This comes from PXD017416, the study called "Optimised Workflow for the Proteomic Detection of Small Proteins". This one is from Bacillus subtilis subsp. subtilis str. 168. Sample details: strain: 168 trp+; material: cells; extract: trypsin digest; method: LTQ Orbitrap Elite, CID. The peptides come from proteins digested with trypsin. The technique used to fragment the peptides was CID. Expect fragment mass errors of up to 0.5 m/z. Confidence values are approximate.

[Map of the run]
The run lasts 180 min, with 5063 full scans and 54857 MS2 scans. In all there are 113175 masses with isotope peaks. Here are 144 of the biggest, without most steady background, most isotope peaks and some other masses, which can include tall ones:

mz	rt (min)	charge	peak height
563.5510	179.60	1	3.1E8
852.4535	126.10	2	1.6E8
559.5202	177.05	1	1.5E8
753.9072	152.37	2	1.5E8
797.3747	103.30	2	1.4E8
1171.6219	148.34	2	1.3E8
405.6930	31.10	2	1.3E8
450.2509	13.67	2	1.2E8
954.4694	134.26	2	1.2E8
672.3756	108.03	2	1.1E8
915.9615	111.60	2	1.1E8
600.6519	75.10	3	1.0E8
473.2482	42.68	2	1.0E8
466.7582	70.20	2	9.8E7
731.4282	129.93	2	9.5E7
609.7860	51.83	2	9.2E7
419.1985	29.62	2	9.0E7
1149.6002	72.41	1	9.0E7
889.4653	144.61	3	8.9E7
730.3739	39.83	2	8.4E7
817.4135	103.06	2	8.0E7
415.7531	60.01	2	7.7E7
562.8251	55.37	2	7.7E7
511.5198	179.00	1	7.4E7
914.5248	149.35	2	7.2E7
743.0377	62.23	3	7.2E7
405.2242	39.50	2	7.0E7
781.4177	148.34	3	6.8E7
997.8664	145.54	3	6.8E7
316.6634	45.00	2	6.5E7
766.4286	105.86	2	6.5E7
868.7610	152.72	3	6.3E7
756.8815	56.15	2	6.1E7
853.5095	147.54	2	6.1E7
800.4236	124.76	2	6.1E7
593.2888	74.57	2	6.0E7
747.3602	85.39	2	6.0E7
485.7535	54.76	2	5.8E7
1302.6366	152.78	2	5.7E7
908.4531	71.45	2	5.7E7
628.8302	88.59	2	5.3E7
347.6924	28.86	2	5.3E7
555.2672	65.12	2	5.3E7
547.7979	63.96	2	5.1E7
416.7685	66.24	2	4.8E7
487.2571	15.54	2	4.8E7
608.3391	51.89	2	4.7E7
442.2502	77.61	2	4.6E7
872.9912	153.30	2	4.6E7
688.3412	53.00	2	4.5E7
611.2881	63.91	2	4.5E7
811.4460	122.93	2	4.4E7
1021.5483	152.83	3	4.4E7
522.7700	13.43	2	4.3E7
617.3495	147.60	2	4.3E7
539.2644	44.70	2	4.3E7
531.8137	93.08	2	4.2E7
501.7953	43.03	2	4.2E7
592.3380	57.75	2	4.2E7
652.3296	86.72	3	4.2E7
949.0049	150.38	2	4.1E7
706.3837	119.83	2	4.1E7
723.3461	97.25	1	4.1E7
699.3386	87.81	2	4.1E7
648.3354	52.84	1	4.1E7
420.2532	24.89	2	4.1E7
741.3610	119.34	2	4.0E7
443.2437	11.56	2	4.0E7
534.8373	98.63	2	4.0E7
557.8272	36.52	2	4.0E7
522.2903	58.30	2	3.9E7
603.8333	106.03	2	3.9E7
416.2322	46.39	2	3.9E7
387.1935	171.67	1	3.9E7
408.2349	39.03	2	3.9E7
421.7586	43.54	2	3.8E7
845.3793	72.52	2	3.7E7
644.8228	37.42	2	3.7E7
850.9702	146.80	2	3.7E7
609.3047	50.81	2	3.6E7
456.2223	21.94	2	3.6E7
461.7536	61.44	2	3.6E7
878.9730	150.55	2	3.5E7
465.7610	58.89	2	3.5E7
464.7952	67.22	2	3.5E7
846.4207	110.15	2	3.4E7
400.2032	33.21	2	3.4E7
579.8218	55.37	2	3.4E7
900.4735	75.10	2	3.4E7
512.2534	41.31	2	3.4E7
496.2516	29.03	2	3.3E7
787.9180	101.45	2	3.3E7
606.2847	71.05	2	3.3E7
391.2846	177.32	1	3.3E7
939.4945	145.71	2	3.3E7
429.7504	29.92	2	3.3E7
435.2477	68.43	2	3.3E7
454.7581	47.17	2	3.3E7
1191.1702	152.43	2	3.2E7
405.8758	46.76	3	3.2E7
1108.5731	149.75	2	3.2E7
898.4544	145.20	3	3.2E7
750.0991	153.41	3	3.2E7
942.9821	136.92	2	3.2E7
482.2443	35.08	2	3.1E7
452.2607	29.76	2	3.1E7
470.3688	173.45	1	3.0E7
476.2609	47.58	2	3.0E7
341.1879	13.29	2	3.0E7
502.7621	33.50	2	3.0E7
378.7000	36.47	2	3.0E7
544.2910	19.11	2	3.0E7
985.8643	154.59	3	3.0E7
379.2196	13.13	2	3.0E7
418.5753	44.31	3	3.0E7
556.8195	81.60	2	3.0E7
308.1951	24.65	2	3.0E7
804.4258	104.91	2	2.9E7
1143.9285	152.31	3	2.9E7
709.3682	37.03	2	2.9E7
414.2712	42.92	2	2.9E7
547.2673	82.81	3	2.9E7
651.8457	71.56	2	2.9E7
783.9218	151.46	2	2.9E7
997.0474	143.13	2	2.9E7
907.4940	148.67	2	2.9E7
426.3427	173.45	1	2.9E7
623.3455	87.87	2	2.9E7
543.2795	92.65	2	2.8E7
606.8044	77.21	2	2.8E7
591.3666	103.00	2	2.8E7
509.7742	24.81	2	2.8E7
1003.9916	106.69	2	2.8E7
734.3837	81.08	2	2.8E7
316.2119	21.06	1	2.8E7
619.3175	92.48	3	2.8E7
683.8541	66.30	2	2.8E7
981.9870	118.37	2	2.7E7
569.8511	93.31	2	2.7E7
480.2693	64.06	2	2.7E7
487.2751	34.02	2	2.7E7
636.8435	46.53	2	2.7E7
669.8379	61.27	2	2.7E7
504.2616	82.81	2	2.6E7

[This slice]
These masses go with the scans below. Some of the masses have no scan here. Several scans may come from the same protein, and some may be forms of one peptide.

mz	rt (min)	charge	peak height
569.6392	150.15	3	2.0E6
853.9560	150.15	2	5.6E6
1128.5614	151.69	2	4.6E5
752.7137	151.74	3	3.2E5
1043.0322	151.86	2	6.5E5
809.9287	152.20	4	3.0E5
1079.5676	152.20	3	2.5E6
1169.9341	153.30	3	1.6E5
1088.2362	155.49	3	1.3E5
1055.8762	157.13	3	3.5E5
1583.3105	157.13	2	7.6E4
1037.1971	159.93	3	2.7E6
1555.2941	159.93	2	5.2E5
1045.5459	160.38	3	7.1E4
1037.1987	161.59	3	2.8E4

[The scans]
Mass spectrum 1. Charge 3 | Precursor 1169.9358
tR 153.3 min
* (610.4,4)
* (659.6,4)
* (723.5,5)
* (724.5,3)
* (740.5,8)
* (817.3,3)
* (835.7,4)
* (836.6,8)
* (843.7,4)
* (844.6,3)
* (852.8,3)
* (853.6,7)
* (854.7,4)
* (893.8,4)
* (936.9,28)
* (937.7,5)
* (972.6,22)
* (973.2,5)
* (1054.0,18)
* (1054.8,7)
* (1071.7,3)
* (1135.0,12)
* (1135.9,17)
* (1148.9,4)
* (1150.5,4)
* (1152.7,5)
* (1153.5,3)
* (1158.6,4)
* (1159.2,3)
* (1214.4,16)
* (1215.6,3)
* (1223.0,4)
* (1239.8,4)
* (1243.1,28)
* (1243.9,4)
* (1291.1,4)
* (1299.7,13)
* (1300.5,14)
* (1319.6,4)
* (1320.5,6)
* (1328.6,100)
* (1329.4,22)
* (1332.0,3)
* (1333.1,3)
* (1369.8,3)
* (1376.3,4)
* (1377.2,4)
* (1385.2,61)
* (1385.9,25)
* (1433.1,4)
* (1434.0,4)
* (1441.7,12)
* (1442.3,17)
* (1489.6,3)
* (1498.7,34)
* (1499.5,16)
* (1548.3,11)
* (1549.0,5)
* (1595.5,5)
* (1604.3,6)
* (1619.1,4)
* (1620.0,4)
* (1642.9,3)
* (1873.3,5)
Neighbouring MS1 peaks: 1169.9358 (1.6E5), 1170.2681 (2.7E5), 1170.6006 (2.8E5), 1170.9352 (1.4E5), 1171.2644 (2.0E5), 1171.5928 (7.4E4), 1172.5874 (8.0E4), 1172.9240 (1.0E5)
Likeliest peptide: GGGEIVNLLGNGSAYYAPAASLTEMVEAILKDQR
Confidence: confident
Source protein: Malate dehydrogenase (mdh, P49814)
Peaks accounted for:
610.4	b7-NH3
659.6	y5
723.5	b8-NH3
724.5	b8-NH3 M+1
740.5	b8
817.3	y14^2
835.7	b9-H2O
836.6	b9-NH3
843.7	y7
852.8	y15^2
853.6	b9
854.7	b9 M+1
936.9	y17^2
972.6	y8
973.2	b21-H2O^2
1054.0	y19^2
1071.7	y9
1135.0	y20^2
1214.4	y22^2
1239.8	b14
1243.1	y23^2
1299.7	y24^2
1328.6	y25^2
1385.9	b15-NH3
1441.7	y27^2
1498.7	y28^2
1548.3	y29^2

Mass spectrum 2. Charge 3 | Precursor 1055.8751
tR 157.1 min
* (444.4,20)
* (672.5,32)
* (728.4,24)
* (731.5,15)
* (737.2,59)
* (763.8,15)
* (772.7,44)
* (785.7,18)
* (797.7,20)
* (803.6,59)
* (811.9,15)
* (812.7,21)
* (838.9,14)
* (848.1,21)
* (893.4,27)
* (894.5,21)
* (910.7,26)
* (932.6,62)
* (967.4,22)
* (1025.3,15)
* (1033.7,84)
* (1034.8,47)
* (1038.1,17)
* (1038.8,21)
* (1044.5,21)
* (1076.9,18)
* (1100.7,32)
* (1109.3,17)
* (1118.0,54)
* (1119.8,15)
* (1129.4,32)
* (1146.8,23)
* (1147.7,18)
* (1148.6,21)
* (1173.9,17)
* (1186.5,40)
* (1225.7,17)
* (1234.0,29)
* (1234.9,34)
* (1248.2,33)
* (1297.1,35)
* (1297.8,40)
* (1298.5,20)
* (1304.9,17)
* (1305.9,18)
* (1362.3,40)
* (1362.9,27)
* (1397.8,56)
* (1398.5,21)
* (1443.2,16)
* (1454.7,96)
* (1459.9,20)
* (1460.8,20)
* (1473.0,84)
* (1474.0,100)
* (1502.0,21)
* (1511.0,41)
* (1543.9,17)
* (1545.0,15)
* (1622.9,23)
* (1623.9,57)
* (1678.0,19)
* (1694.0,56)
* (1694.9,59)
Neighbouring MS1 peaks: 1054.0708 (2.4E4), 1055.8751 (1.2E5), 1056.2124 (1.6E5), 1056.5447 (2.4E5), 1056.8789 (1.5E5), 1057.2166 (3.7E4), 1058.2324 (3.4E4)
Likeliest peptide: [Carbamidomethyl]-GGGEIVNLLGNGSAYYAPAASLTEMVEAILK
Confidence: possible
Could also be: GGGE[Carbamidomethyl]IVNLLGNGSAYYAPAASLTEMVEAILK (unlikely)
The site of the modification is ambiguous.
Source protein: Malate dehydrogenase (mdh, P49814), if the peptide is right
Peaks accounted for, taking the likeliest candidate:
444.4	y4
672.5	y6
737.2	y14^2
772.7	y15^2
797.7	b8
803.6	y7
811.9	b16^2
910.7	b9
932.6	y8
967.4	b20^2
1033.7	y9
1034.8	y9 M+1
1118.0	b23^2
1119.8	y22-H2O^2
1146.8	y10
1147.7	y10 M+1
1225.7	b13
1297.1	b26^2
1304.9	y12
1305.9	y12 M+1
1459.9	b15
1460.8	b15 M+1
1473.0	y14
1543.9	y15
1545.0	y15 M+1
1622.9	b16
1694.0	b17
1694.9	b17 M+1

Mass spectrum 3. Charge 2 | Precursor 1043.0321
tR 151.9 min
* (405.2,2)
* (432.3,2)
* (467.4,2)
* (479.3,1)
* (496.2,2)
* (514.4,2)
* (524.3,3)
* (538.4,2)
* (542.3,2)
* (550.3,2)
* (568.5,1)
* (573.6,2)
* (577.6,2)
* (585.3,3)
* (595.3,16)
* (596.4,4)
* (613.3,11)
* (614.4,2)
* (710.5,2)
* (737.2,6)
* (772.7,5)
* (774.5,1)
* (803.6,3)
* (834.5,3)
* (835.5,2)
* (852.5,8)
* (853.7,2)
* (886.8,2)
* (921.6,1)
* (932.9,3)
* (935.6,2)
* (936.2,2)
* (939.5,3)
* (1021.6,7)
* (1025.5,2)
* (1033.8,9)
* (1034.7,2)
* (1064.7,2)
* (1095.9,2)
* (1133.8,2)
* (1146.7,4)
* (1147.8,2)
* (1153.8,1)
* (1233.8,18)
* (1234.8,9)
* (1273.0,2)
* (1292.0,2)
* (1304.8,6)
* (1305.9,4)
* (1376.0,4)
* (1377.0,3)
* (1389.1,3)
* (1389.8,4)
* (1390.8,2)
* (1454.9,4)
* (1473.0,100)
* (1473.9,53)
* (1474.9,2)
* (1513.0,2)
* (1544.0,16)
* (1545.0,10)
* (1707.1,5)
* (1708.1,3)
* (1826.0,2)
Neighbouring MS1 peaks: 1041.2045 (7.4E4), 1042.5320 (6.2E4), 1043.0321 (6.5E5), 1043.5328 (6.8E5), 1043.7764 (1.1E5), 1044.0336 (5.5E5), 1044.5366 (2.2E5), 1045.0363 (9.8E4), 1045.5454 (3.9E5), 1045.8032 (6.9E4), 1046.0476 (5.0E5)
Likeliest peptide: GSAYYAPAASLTEMVEAILK
Confidence: confident
Source protein: Malate dehydrogenase (mdh, P49814)
Peaks accounted for:
524.3	b5-H2O
542.3	b5
585.3	a6
595.3	b6-H2O
613.3	b6
614.4	b6 M+1
710.5	b7
737.2	y14^2
772.7	y15^2
803.6	y7
834.5	b9-H2O
852.5	b9
853.7	b9 M+1
935.6	y17^2
939.5	b10
1033.8	y9
1146.7	y10
1147.8	y10 M+1
1153.8	b12
1233.8	y11
1234.8	y11 M+1
1304.8	y12
1305.9	y12 M+1
1376.0	y13
1377.0	y13 M+1
1454.9	y14-H2O
1473.0	y14
1473.9	y14 M+1
1513.0	b15
1544.0	y15
1545.0	y15 M+1
1707.1	y16
1708.1	y16 M+1
1826.0	b18

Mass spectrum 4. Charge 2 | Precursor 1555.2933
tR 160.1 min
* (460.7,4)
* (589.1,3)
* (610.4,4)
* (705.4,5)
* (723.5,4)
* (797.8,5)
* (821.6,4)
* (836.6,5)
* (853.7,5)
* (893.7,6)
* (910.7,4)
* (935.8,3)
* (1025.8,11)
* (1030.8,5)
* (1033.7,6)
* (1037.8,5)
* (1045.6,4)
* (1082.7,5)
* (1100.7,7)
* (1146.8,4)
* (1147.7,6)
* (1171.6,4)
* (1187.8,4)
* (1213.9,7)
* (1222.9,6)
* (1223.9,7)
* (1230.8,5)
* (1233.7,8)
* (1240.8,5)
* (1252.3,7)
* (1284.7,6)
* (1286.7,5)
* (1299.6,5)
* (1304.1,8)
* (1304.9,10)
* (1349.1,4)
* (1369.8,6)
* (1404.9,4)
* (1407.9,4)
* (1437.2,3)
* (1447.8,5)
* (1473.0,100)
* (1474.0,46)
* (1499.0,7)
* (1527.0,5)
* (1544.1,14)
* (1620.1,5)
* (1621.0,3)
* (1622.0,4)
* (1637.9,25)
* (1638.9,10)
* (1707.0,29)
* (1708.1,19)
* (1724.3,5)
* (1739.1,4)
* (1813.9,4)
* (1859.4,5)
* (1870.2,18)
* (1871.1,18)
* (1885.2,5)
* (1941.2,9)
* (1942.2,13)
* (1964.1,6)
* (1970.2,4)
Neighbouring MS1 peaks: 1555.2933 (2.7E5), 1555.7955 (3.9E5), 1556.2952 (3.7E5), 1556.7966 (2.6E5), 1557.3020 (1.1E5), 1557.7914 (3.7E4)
Against scan 1, this peptide measures about 398.21 Da lighter. The peaks in common include scan 1's b9. Moved by the same mass, divided by the ion's charge: that scan's y20^2 to 935.8 (y17^2 here), y24^2 to 1100.7 (y21^2 here), y28^2 to 1299.6 (y25^2 here), y29^2 to 1349.1 (y26^2 here).
Likeliest peptide: GGGEIVNLLGN[Deamidated]GSAYYAPAASLTEMVEAILK
Confidence: probable
Source protein: Malate dehydrogenase (mdh, P49814)
Peaks accounted for:
610.4	b7-NH3
723.5	b8-NH3
836.6	b9-NH3
853.7	b9
893.7	b10-NH3
910.7	b10
935.8	y17^2
1025.8	b11
1033.7	y9
1082.7	b12
1100.7	y21^2
1146.8	y10
1222.9	b14-H2O
1223.9	b14-NH3
1233.7	y11
1240.8	b14
1286.7	y12-H2O
1299.6	y25^2
1304.9	y12
1349.1	y26^2
1473.0	y14
1474.0	y14 M+1
1544.1	y15
1620.1	b17-H2O
1637.9	b17
1638.9	b17 M+1
1707.0	y16
1708.1	y16 M+1
1870.2	y17
1871.1	y17 M+1
1941.2	y18
1942.2	y18 M+1
1964.1	b21

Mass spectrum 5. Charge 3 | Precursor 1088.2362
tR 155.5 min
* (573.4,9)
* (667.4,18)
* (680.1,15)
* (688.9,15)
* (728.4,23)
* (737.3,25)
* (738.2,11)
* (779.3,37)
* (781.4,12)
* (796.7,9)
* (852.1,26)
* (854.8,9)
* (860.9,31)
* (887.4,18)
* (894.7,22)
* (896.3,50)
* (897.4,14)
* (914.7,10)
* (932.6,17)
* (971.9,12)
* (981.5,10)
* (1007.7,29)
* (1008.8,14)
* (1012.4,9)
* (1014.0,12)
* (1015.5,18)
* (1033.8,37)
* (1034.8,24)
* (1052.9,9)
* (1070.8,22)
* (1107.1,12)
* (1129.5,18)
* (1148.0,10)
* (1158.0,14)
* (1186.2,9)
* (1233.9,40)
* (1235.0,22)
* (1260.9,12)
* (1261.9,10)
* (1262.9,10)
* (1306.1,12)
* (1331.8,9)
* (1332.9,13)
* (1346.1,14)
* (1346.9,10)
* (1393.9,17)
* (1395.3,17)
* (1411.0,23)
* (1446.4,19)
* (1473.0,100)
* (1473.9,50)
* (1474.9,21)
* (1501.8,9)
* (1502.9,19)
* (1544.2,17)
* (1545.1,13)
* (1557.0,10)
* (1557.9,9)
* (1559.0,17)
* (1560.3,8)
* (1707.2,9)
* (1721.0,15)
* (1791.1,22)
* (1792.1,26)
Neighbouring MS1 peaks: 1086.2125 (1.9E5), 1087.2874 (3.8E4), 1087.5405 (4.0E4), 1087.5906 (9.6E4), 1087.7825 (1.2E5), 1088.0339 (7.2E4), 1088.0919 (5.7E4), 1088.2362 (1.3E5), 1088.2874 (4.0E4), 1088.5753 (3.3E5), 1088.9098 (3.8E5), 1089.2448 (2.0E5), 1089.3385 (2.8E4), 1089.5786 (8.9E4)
Likeliest peptide: [Delta:H(2)C(2)]-KGGGEIVNLLGNGSAYYAPAASLTEMVEAILK
Confidence: unlikely
Source protein: Malate dehydrogenase (mdh, P49814), if the peptide is right
Peaks accounted for:
573.4	y5
667.4	b7
737.3	y14^2
779.3	b16^2
860.9	b17^2
894.7	b9
896.3	b18^2
914.7	y8-H2O
932.6	y8
1007.7	b10
1008.8	b10 M+1
1033.8	y9
1034.8	y9 M+1
1233.9	y11
1235.0	y11 M+1
1346.1	b27^2
1393.9	b15
1473.0	y14
1473.9	y14 M+1
1557.0	b16
1557.9	b16 M+1
1559.0	b31^2
1791.1	b18
1792.1	b18 M+1

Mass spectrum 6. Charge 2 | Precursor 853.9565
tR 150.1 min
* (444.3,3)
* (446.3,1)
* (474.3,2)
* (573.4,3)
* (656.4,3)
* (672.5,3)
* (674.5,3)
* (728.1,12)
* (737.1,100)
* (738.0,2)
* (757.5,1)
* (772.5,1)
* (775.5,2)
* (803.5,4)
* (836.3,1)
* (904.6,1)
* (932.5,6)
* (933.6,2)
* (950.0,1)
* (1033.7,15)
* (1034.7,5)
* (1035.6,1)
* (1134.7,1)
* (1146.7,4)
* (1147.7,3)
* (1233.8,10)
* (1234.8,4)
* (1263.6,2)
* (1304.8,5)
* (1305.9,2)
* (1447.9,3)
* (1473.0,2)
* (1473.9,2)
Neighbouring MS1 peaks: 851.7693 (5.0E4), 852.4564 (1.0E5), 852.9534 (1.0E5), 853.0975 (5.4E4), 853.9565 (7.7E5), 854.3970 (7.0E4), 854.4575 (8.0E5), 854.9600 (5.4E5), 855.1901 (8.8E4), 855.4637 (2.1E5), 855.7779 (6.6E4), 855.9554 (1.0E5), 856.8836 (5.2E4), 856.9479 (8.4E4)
Against scan 3, the neutral mass is about 378.15 Da lighter. Shared peaks include that scan's y7, y9, y10, y11, y12, y14 and y14^2. Moved by the same mass: that scan's b9 to 474.3 (b5 here), b12 to 775.5 (b8 here), b18 to 1447.9 (b14 here).
Likeliest peptide: YAPAASLTEMVEAILK
Confidence: confident
Source protein: Malate dehydrogenase (mdh, P49814)
Peaks accounted for:
444.3	y4
474.3	b5
573.4	y5
656.4	b7-H2O
672.5	y6
674.5	b7
728.1	y14-H2O^2
737.1	y14^2
757.5	b8-H2O
775.5	b8
803.5	y7
904.6	b9
932.5	y8
933.6	y8 M+1
1033.7	y9
1034.7	y9 M+1
1146.7	y10
1147.7	y10 M+1
1233.8	y11
1234.8	y11 M+1
1263.6	b12
1304.8	y12
1305.9	y12 M+1
1447.9	b14
1473.0	y14
1473.9	y14 M+1

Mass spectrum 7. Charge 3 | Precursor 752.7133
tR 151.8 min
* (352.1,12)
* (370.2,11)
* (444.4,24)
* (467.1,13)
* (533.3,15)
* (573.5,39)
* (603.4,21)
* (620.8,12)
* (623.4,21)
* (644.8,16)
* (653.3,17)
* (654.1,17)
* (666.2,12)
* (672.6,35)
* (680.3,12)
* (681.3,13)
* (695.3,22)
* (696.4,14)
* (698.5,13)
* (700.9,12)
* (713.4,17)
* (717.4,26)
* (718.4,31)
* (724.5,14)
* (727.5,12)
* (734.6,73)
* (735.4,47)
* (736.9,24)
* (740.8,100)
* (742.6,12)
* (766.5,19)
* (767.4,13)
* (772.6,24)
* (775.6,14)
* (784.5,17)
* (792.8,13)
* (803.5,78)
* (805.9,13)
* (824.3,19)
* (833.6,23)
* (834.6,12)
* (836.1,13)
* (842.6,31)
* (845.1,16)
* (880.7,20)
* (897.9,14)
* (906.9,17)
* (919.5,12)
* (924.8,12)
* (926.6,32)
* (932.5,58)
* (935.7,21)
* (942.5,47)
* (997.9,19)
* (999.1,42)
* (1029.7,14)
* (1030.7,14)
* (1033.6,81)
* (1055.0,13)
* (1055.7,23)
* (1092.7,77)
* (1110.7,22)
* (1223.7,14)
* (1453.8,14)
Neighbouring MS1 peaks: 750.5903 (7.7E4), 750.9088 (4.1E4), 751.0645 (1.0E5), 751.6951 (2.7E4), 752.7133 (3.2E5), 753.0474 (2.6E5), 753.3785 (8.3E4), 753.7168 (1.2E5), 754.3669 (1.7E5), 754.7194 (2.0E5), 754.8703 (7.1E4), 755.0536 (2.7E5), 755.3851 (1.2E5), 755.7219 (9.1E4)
Against scan 3, the neutral mass is about 171.07 Da heavier. The peaks in common include scan 3's y7, y9, y14^2, y15^2 and y17^2. Moved by the same mass: that scan's b5 to 713.4 (b7 here), b6 to 784.5 (b8 here), b10 to 1110.7 (b12 here).
Likeliest peptide: GNGSAYYAPAASLTEMVEAILK
Confidence: confident
Source protein: Malate dehydrogenase (mdh, P49814)
Peaks accounted for:
370.2	b5-NH3
444.4	y4
467.1	y8^2
533.3	b6-NH3
573.5	y5
603.4	b13-H2O^2
653.3	y12^2
672.6	y6
695.3	b7-H2O
713.4	b7
718.4	b15-H2O^2
727.5	b15^2
736.9	y14^2
772.6	y15^2
784.5	b8
803.5	y7
833.6	b17-H2O^2
842.6	b17^2
906.9	b18^2
932.5	y8
935.7	y17^2
942.5	b19^2
999.1	b20^2
1033.6	y9
1055.7	b21^2
1110.7	b12
1223.7	b13
1453.8	b15

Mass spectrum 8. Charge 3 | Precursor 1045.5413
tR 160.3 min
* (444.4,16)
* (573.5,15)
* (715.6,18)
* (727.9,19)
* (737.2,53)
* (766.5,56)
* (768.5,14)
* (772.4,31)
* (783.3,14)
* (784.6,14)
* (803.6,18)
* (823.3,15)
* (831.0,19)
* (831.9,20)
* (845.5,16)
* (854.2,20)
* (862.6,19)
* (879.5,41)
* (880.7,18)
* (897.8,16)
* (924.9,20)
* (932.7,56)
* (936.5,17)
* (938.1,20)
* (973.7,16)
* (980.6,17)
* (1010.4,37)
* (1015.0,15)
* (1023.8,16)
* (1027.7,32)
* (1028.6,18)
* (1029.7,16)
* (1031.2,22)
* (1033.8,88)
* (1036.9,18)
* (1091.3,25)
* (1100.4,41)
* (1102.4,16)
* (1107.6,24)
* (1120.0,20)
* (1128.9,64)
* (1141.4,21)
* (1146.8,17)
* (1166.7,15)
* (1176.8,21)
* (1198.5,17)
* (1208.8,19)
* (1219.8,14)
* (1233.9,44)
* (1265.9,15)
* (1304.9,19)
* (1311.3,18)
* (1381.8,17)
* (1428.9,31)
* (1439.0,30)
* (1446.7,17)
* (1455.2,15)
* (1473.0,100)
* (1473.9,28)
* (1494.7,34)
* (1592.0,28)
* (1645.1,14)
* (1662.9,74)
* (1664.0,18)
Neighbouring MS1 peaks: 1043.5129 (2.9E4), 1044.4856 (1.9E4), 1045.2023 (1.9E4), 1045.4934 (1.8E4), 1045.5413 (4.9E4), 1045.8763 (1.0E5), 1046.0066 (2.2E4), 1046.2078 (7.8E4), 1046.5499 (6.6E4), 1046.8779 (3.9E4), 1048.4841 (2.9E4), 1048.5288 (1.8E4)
Compared with scan 4, the neutral mass is about 25.03 Da heavier. Shared peaks include that scan's y9, y10, y11, y12, y14 and y21^2. Shifted by that mass: scan 4's b12 to 1107.6, b14 to 1265.9, b17 to 1662.9.
Likeliest peptide: [Delta:H(2)C(2)]-GGGEIVNLLGNGSAYYAPAASLTEMVEAILK
Confidence: possible
Source protein: Malate dehydrogenase (mdh, P49814), if the peptide is right
Peaks accounted for:
444.4	y4
573.5	y5
737.2	y14^2
766.5	b8
772.4	y15^2
803.6	y7
854.2	y16^2
862.6	b9-NH3
879.5	b9
932.7	y8
1015.0	y19^2
1033.8	y9
1091.3	y21-H2O^2
1100.4	y21^2
1102.4	b23^2
1107.6	b12
1128.9	y22^2
1146.8	y10
1166.7	b24^2
1233.9	y11
1265.9	b14
1304.9	y12
1381.8	b28^2
1428.9	b15
1473.0	y14
1473.9	y14 M+1
1494.7	b30^2
1592.0	b16
1662.9	b17
1664.0	b17 M+1

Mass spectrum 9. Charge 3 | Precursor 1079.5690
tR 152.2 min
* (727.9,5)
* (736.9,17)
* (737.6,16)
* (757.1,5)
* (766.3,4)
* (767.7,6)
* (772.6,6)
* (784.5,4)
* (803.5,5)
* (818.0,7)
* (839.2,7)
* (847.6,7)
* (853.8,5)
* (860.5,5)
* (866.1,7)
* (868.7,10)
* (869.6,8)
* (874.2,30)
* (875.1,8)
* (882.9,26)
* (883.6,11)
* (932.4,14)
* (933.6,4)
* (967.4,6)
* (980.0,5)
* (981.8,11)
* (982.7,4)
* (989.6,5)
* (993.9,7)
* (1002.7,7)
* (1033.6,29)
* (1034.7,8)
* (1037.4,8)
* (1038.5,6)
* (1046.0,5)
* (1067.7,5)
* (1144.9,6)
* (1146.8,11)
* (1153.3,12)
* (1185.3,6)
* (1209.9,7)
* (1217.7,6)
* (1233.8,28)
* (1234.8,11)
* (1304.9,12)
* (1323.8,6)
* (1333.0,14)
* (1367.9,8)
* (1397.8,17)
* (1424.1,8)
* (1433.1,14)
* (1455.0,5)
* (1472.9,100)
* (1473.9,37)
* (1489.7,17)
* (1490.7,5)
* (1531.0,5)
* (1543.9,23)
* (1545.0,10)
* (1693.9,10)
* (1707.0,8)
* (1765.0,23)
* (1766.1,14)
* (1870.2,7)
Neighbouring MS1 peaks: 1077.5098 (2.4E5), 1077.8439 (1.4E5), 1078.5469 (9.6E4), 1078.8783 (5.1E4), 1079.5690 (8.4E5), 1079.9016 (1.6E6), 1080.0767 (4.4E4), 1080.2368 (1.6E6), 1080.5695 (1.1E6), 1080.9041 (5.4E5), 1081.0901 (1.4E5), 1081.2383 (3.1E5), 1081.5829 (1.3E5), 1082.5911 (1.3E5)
Relative to scan 7, the neutral mass is about 980.57 Da heavier. Shared peaks include that scan's y7, y9 and y15^2. Moved by the same mass, divided by the ion's charge: scan 7's b7 to 1693.9 (b17 here), b8 to 1765.0 (b18 here), b15^2 to 1217.7 (b25^2 here), b17^2 to 1333.0 (b27^2 here), b19^2 to 1433.1 (b29^2 here).
Likeliest peptide: KGGGEIVNLLGNGSAYYAPAASLTEMVEAILK
Confidence: confident
Source protein: Malate dehydrogenase (mdh, P49814)
Peaks accounted for:
757.1	b16-H2O^2
772.6	y15^2
803.5	y7
847.6	b17^2
874.2	b18-H2O^2
882.9	b18^2
981.8	b10
982.7	b10 M+1
1002.7	b21^2
1033.6	y9
1034.7	y9 M+1
1046.0	b22^2
1146.8	y10
1153.3	b24^2
1185.3	y23^2
1217.7	b25^2
1233.8	y11
1234.8	y11 M+1
1304.9	y12
1323.8	b27-H2O^2
1333.0	b27^2
1367.9	b15
1433.1	b29^2
1455.0	y14-H2O
1472.9	y14
1473.9	y14 M+1
1531.0	b16
1543.9	y15
1545.0	y15 M+1
1693.9	b17
1707.0	y16
1765.0	b18
1766.1	b18 M+1

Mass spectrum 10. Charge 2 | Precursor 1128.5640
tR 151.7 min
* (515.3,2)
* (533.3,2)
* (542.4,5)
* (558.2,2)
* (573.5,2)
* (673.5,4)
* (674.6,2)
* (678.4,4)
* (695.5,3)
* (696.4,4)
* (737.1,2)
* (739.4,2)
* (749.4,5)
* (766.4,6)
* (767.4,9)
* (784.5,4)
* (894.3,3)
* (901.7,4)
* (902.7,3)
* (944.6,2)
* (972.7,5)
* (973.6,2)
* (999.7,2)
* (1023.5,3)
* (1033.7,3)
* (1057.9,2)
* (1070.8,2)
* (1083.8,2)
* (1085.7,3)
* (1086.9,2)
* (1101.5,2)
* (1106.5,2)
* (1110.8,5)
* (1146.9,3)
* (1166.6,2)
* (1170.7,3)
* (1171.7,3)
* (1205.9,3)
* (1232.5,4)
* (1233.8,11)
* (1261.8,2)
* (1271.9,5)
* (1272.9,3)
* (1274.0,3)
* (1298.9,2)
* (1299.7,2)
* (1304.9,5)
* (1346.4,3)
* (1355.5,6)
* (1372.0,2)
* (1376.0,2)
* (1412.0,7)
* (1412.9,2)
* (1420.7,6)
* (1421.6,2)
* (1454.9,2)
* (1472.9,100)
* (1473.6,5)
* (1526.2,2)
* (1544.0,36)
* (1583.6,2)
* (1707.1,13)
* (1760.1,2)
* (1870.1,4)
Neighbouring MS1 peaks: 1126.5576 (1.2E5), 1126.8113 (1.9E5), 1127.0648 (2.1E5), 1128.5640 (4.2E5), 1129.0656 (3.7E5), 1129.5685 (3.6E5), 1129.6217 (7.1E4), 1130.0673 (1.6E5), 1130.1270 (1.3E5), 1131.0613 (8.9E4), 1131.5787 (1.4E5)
Same neutral mass as scan 7, at another charge and at about the same time. Recurring here: that scan's b8, b12, y5 and y9.
Likeliest peptide: GNGSAYYAPAASLTEMVEAILK
Confidence: probable
Source protein: Malate dehydrogenase (mdh, P49814)
Peaks accounted for:
533.3	b6-NH3
573.5	y5
695.5	b7-H2O
696.4	b7-NH3
766.4	b8-H2O
767.4	b8-NH3
784.5	b8
1023.5	b11
1033.7	y9
1110.8	b12
1146.9	y10
1233.8	y11
1304.9	y12
1454.9	y14-H2O
1472.9	y14
1544.0	y15
1707.1	y16
1870.1	y17

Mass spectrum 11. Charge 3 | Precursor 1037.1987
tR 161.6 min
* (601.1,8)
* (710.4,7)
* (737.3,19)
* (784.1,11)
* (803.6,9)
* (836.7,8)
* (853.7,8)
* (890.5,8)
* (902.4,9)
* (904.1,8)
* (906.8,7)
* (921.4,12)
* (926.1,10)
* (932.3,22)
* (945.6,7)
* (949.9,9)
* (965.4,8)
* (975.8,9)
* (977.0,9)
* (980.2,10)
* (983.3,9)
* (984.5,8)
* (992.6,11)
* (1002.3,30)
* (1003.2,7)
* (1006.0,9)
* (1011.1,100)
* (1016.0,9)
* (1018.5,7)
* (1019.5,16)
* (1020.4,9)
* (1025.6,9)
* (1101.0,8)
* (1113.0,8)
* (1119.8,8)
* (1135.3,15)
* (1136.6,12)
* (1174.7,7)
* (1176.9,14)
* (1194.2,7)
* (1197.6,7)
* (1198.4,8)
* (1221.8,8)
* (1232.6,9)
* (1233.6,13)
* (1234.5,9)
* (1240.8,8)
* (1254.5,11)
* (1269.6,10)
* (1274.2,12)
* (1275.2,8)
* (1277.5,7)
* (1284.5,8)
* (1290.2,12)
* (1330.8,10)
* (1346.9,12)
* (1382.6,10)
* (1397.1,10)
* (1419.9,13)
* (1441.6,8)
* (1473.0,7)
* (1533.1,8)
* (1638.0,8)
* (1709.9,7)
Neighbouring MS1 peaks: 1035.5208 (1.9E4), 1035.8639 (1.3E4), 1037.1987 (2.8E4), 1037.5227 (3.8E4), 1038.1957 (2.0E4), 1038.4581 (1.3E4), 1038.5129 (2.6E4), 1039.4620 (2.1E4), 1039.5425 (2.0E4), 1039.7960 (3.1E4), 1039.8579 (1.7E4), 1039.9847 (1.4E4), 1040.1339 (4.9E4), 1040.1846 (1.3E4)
The same neutral mass as scan 4, in a different charge state. The peaks in common include that scan's b11, b14, b17, y11, y14 and y21^2.
Likeliest peptide: GGGEIVNLLGN[Deamidated]GSAYYAPAASLTEMVEAILK
Confidence: possible
Could also be: GGGEIVN[Deamidated]LLGNGSAYYAPAASLTEMVEAILK (unlikely)
The site of the modification is ambiguous.
Source protein: Malate dehydrogenase (mdh, P49814), if the peptide is right
Peaks accounted for, taking the likeliest candidate:
784.1	b16^2
803.6	y7
932.3	y8
1025.6	b11
1101.0	y21^2
1233.6	y11
1234.5	y11 M+1
1240.8	b14
1269.6	b26^2
1290.2	y25-H2O^2
1473.0	y14
1638.0	b17

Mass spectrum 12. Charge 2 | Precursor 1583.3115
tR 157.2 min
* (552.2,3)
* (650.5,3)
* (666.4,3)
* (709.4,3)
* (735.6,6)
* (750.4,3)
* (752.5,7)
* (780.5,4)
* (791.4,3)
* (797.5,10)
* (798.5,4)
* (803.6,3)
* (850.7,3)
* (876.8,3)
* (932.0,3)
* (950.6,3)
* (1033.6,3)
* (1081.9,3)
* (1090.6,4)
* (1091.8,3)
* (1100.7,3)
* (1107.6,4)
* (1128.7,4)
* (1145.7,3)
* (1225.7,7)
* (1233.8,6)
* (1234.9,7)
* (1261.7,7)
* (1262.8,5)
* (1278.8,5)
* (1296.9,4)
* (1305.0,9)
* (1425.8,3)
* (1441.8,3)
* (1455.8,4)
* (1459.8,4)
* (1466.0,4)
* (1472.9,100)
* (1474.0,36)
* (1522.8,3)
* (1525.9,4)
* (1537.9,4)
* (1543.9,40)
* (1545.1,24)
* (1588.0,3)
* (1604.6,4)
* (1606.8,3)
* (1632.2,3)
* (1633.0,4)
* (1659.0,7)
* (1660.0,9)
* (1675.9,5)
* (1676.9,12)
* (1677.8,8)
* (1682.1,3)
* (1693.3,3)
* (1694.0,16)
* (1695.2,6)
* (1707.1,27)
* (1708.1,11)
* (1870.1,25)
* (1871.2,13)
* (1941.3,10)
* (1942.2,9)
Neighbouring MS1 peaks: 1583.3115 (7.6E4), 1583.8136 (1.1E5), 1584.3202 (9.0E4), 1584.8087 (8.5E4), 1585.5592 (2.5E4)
Likeliest peptide: no reliable match

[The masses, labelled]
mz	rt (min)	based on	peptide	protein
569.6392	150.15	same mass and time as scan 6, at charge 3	YAPAASLTEMVEAILK	mdh
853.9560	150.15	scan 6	YAPAASLTEMVEAILK	mdh
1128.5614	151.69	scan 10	GNGSAYYAPAASLTEMVEAILK	mdh
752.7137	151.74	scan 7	GNGSAYYAPAASLTEMVEAILK	mdh
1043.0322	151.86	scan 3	GSAYYAPAASLTEMVEAILK	mdh
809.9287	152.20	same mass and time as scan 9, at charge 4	KGGGEIVNLLGNGSAYYAPAASLTEMVEAILK	mdh
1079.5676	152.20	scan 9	KGGGEIVNLLGNGSAYYAPAASLTEMVEAILK	mdh
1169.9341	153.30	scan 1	GGGEIVNLLGNGSAYYAPAASLTEMVEAILKDQR	mdh
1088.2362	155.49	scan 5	[Delta:H(2)C(2)]-KGGGEIVNLLGNGSAYYAPAASLTEMVEAILK (only a guess)	mdh, if the peptide is right
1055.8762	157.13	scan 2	[Carbamidomethyl]-GGGEIVNLLGNGSAYYAPAASLTEMVEAILK (uncertain)	mdh, if the peptide is right
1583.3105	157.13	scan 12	no label	-
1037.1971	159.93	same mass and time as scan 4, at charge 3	GGGEIVNLLGN[Deamidated]GSAYYAPAASLTEMVEAILK	mdh
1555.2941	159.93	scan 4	GGGEIVNLLGN[Deamidated]GSAYYAPAASLTEMVEAILK	mdh
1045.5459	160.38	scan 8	[Delta:H(2)C(2)]-GGGEIVNLLGNGSAYYAPAASLTEMVEAILK (uncertain)	mdh, if the peptide is right
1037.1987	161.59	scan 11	GGGEIVNLLGN[Deamidated]GSAYYAPAASLTEMVEAILK (uncertain)	mdh, if the peptide is right

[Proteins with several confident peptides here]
- Scans 1, 3, 4, 6, 7, 9 and 10: 6 peptides of Malate dehydrogenase (mdh, P49814). These scans cover residues 216-250 of its 312 residues. Scans 2, 5, 8 and 11 may belong here too.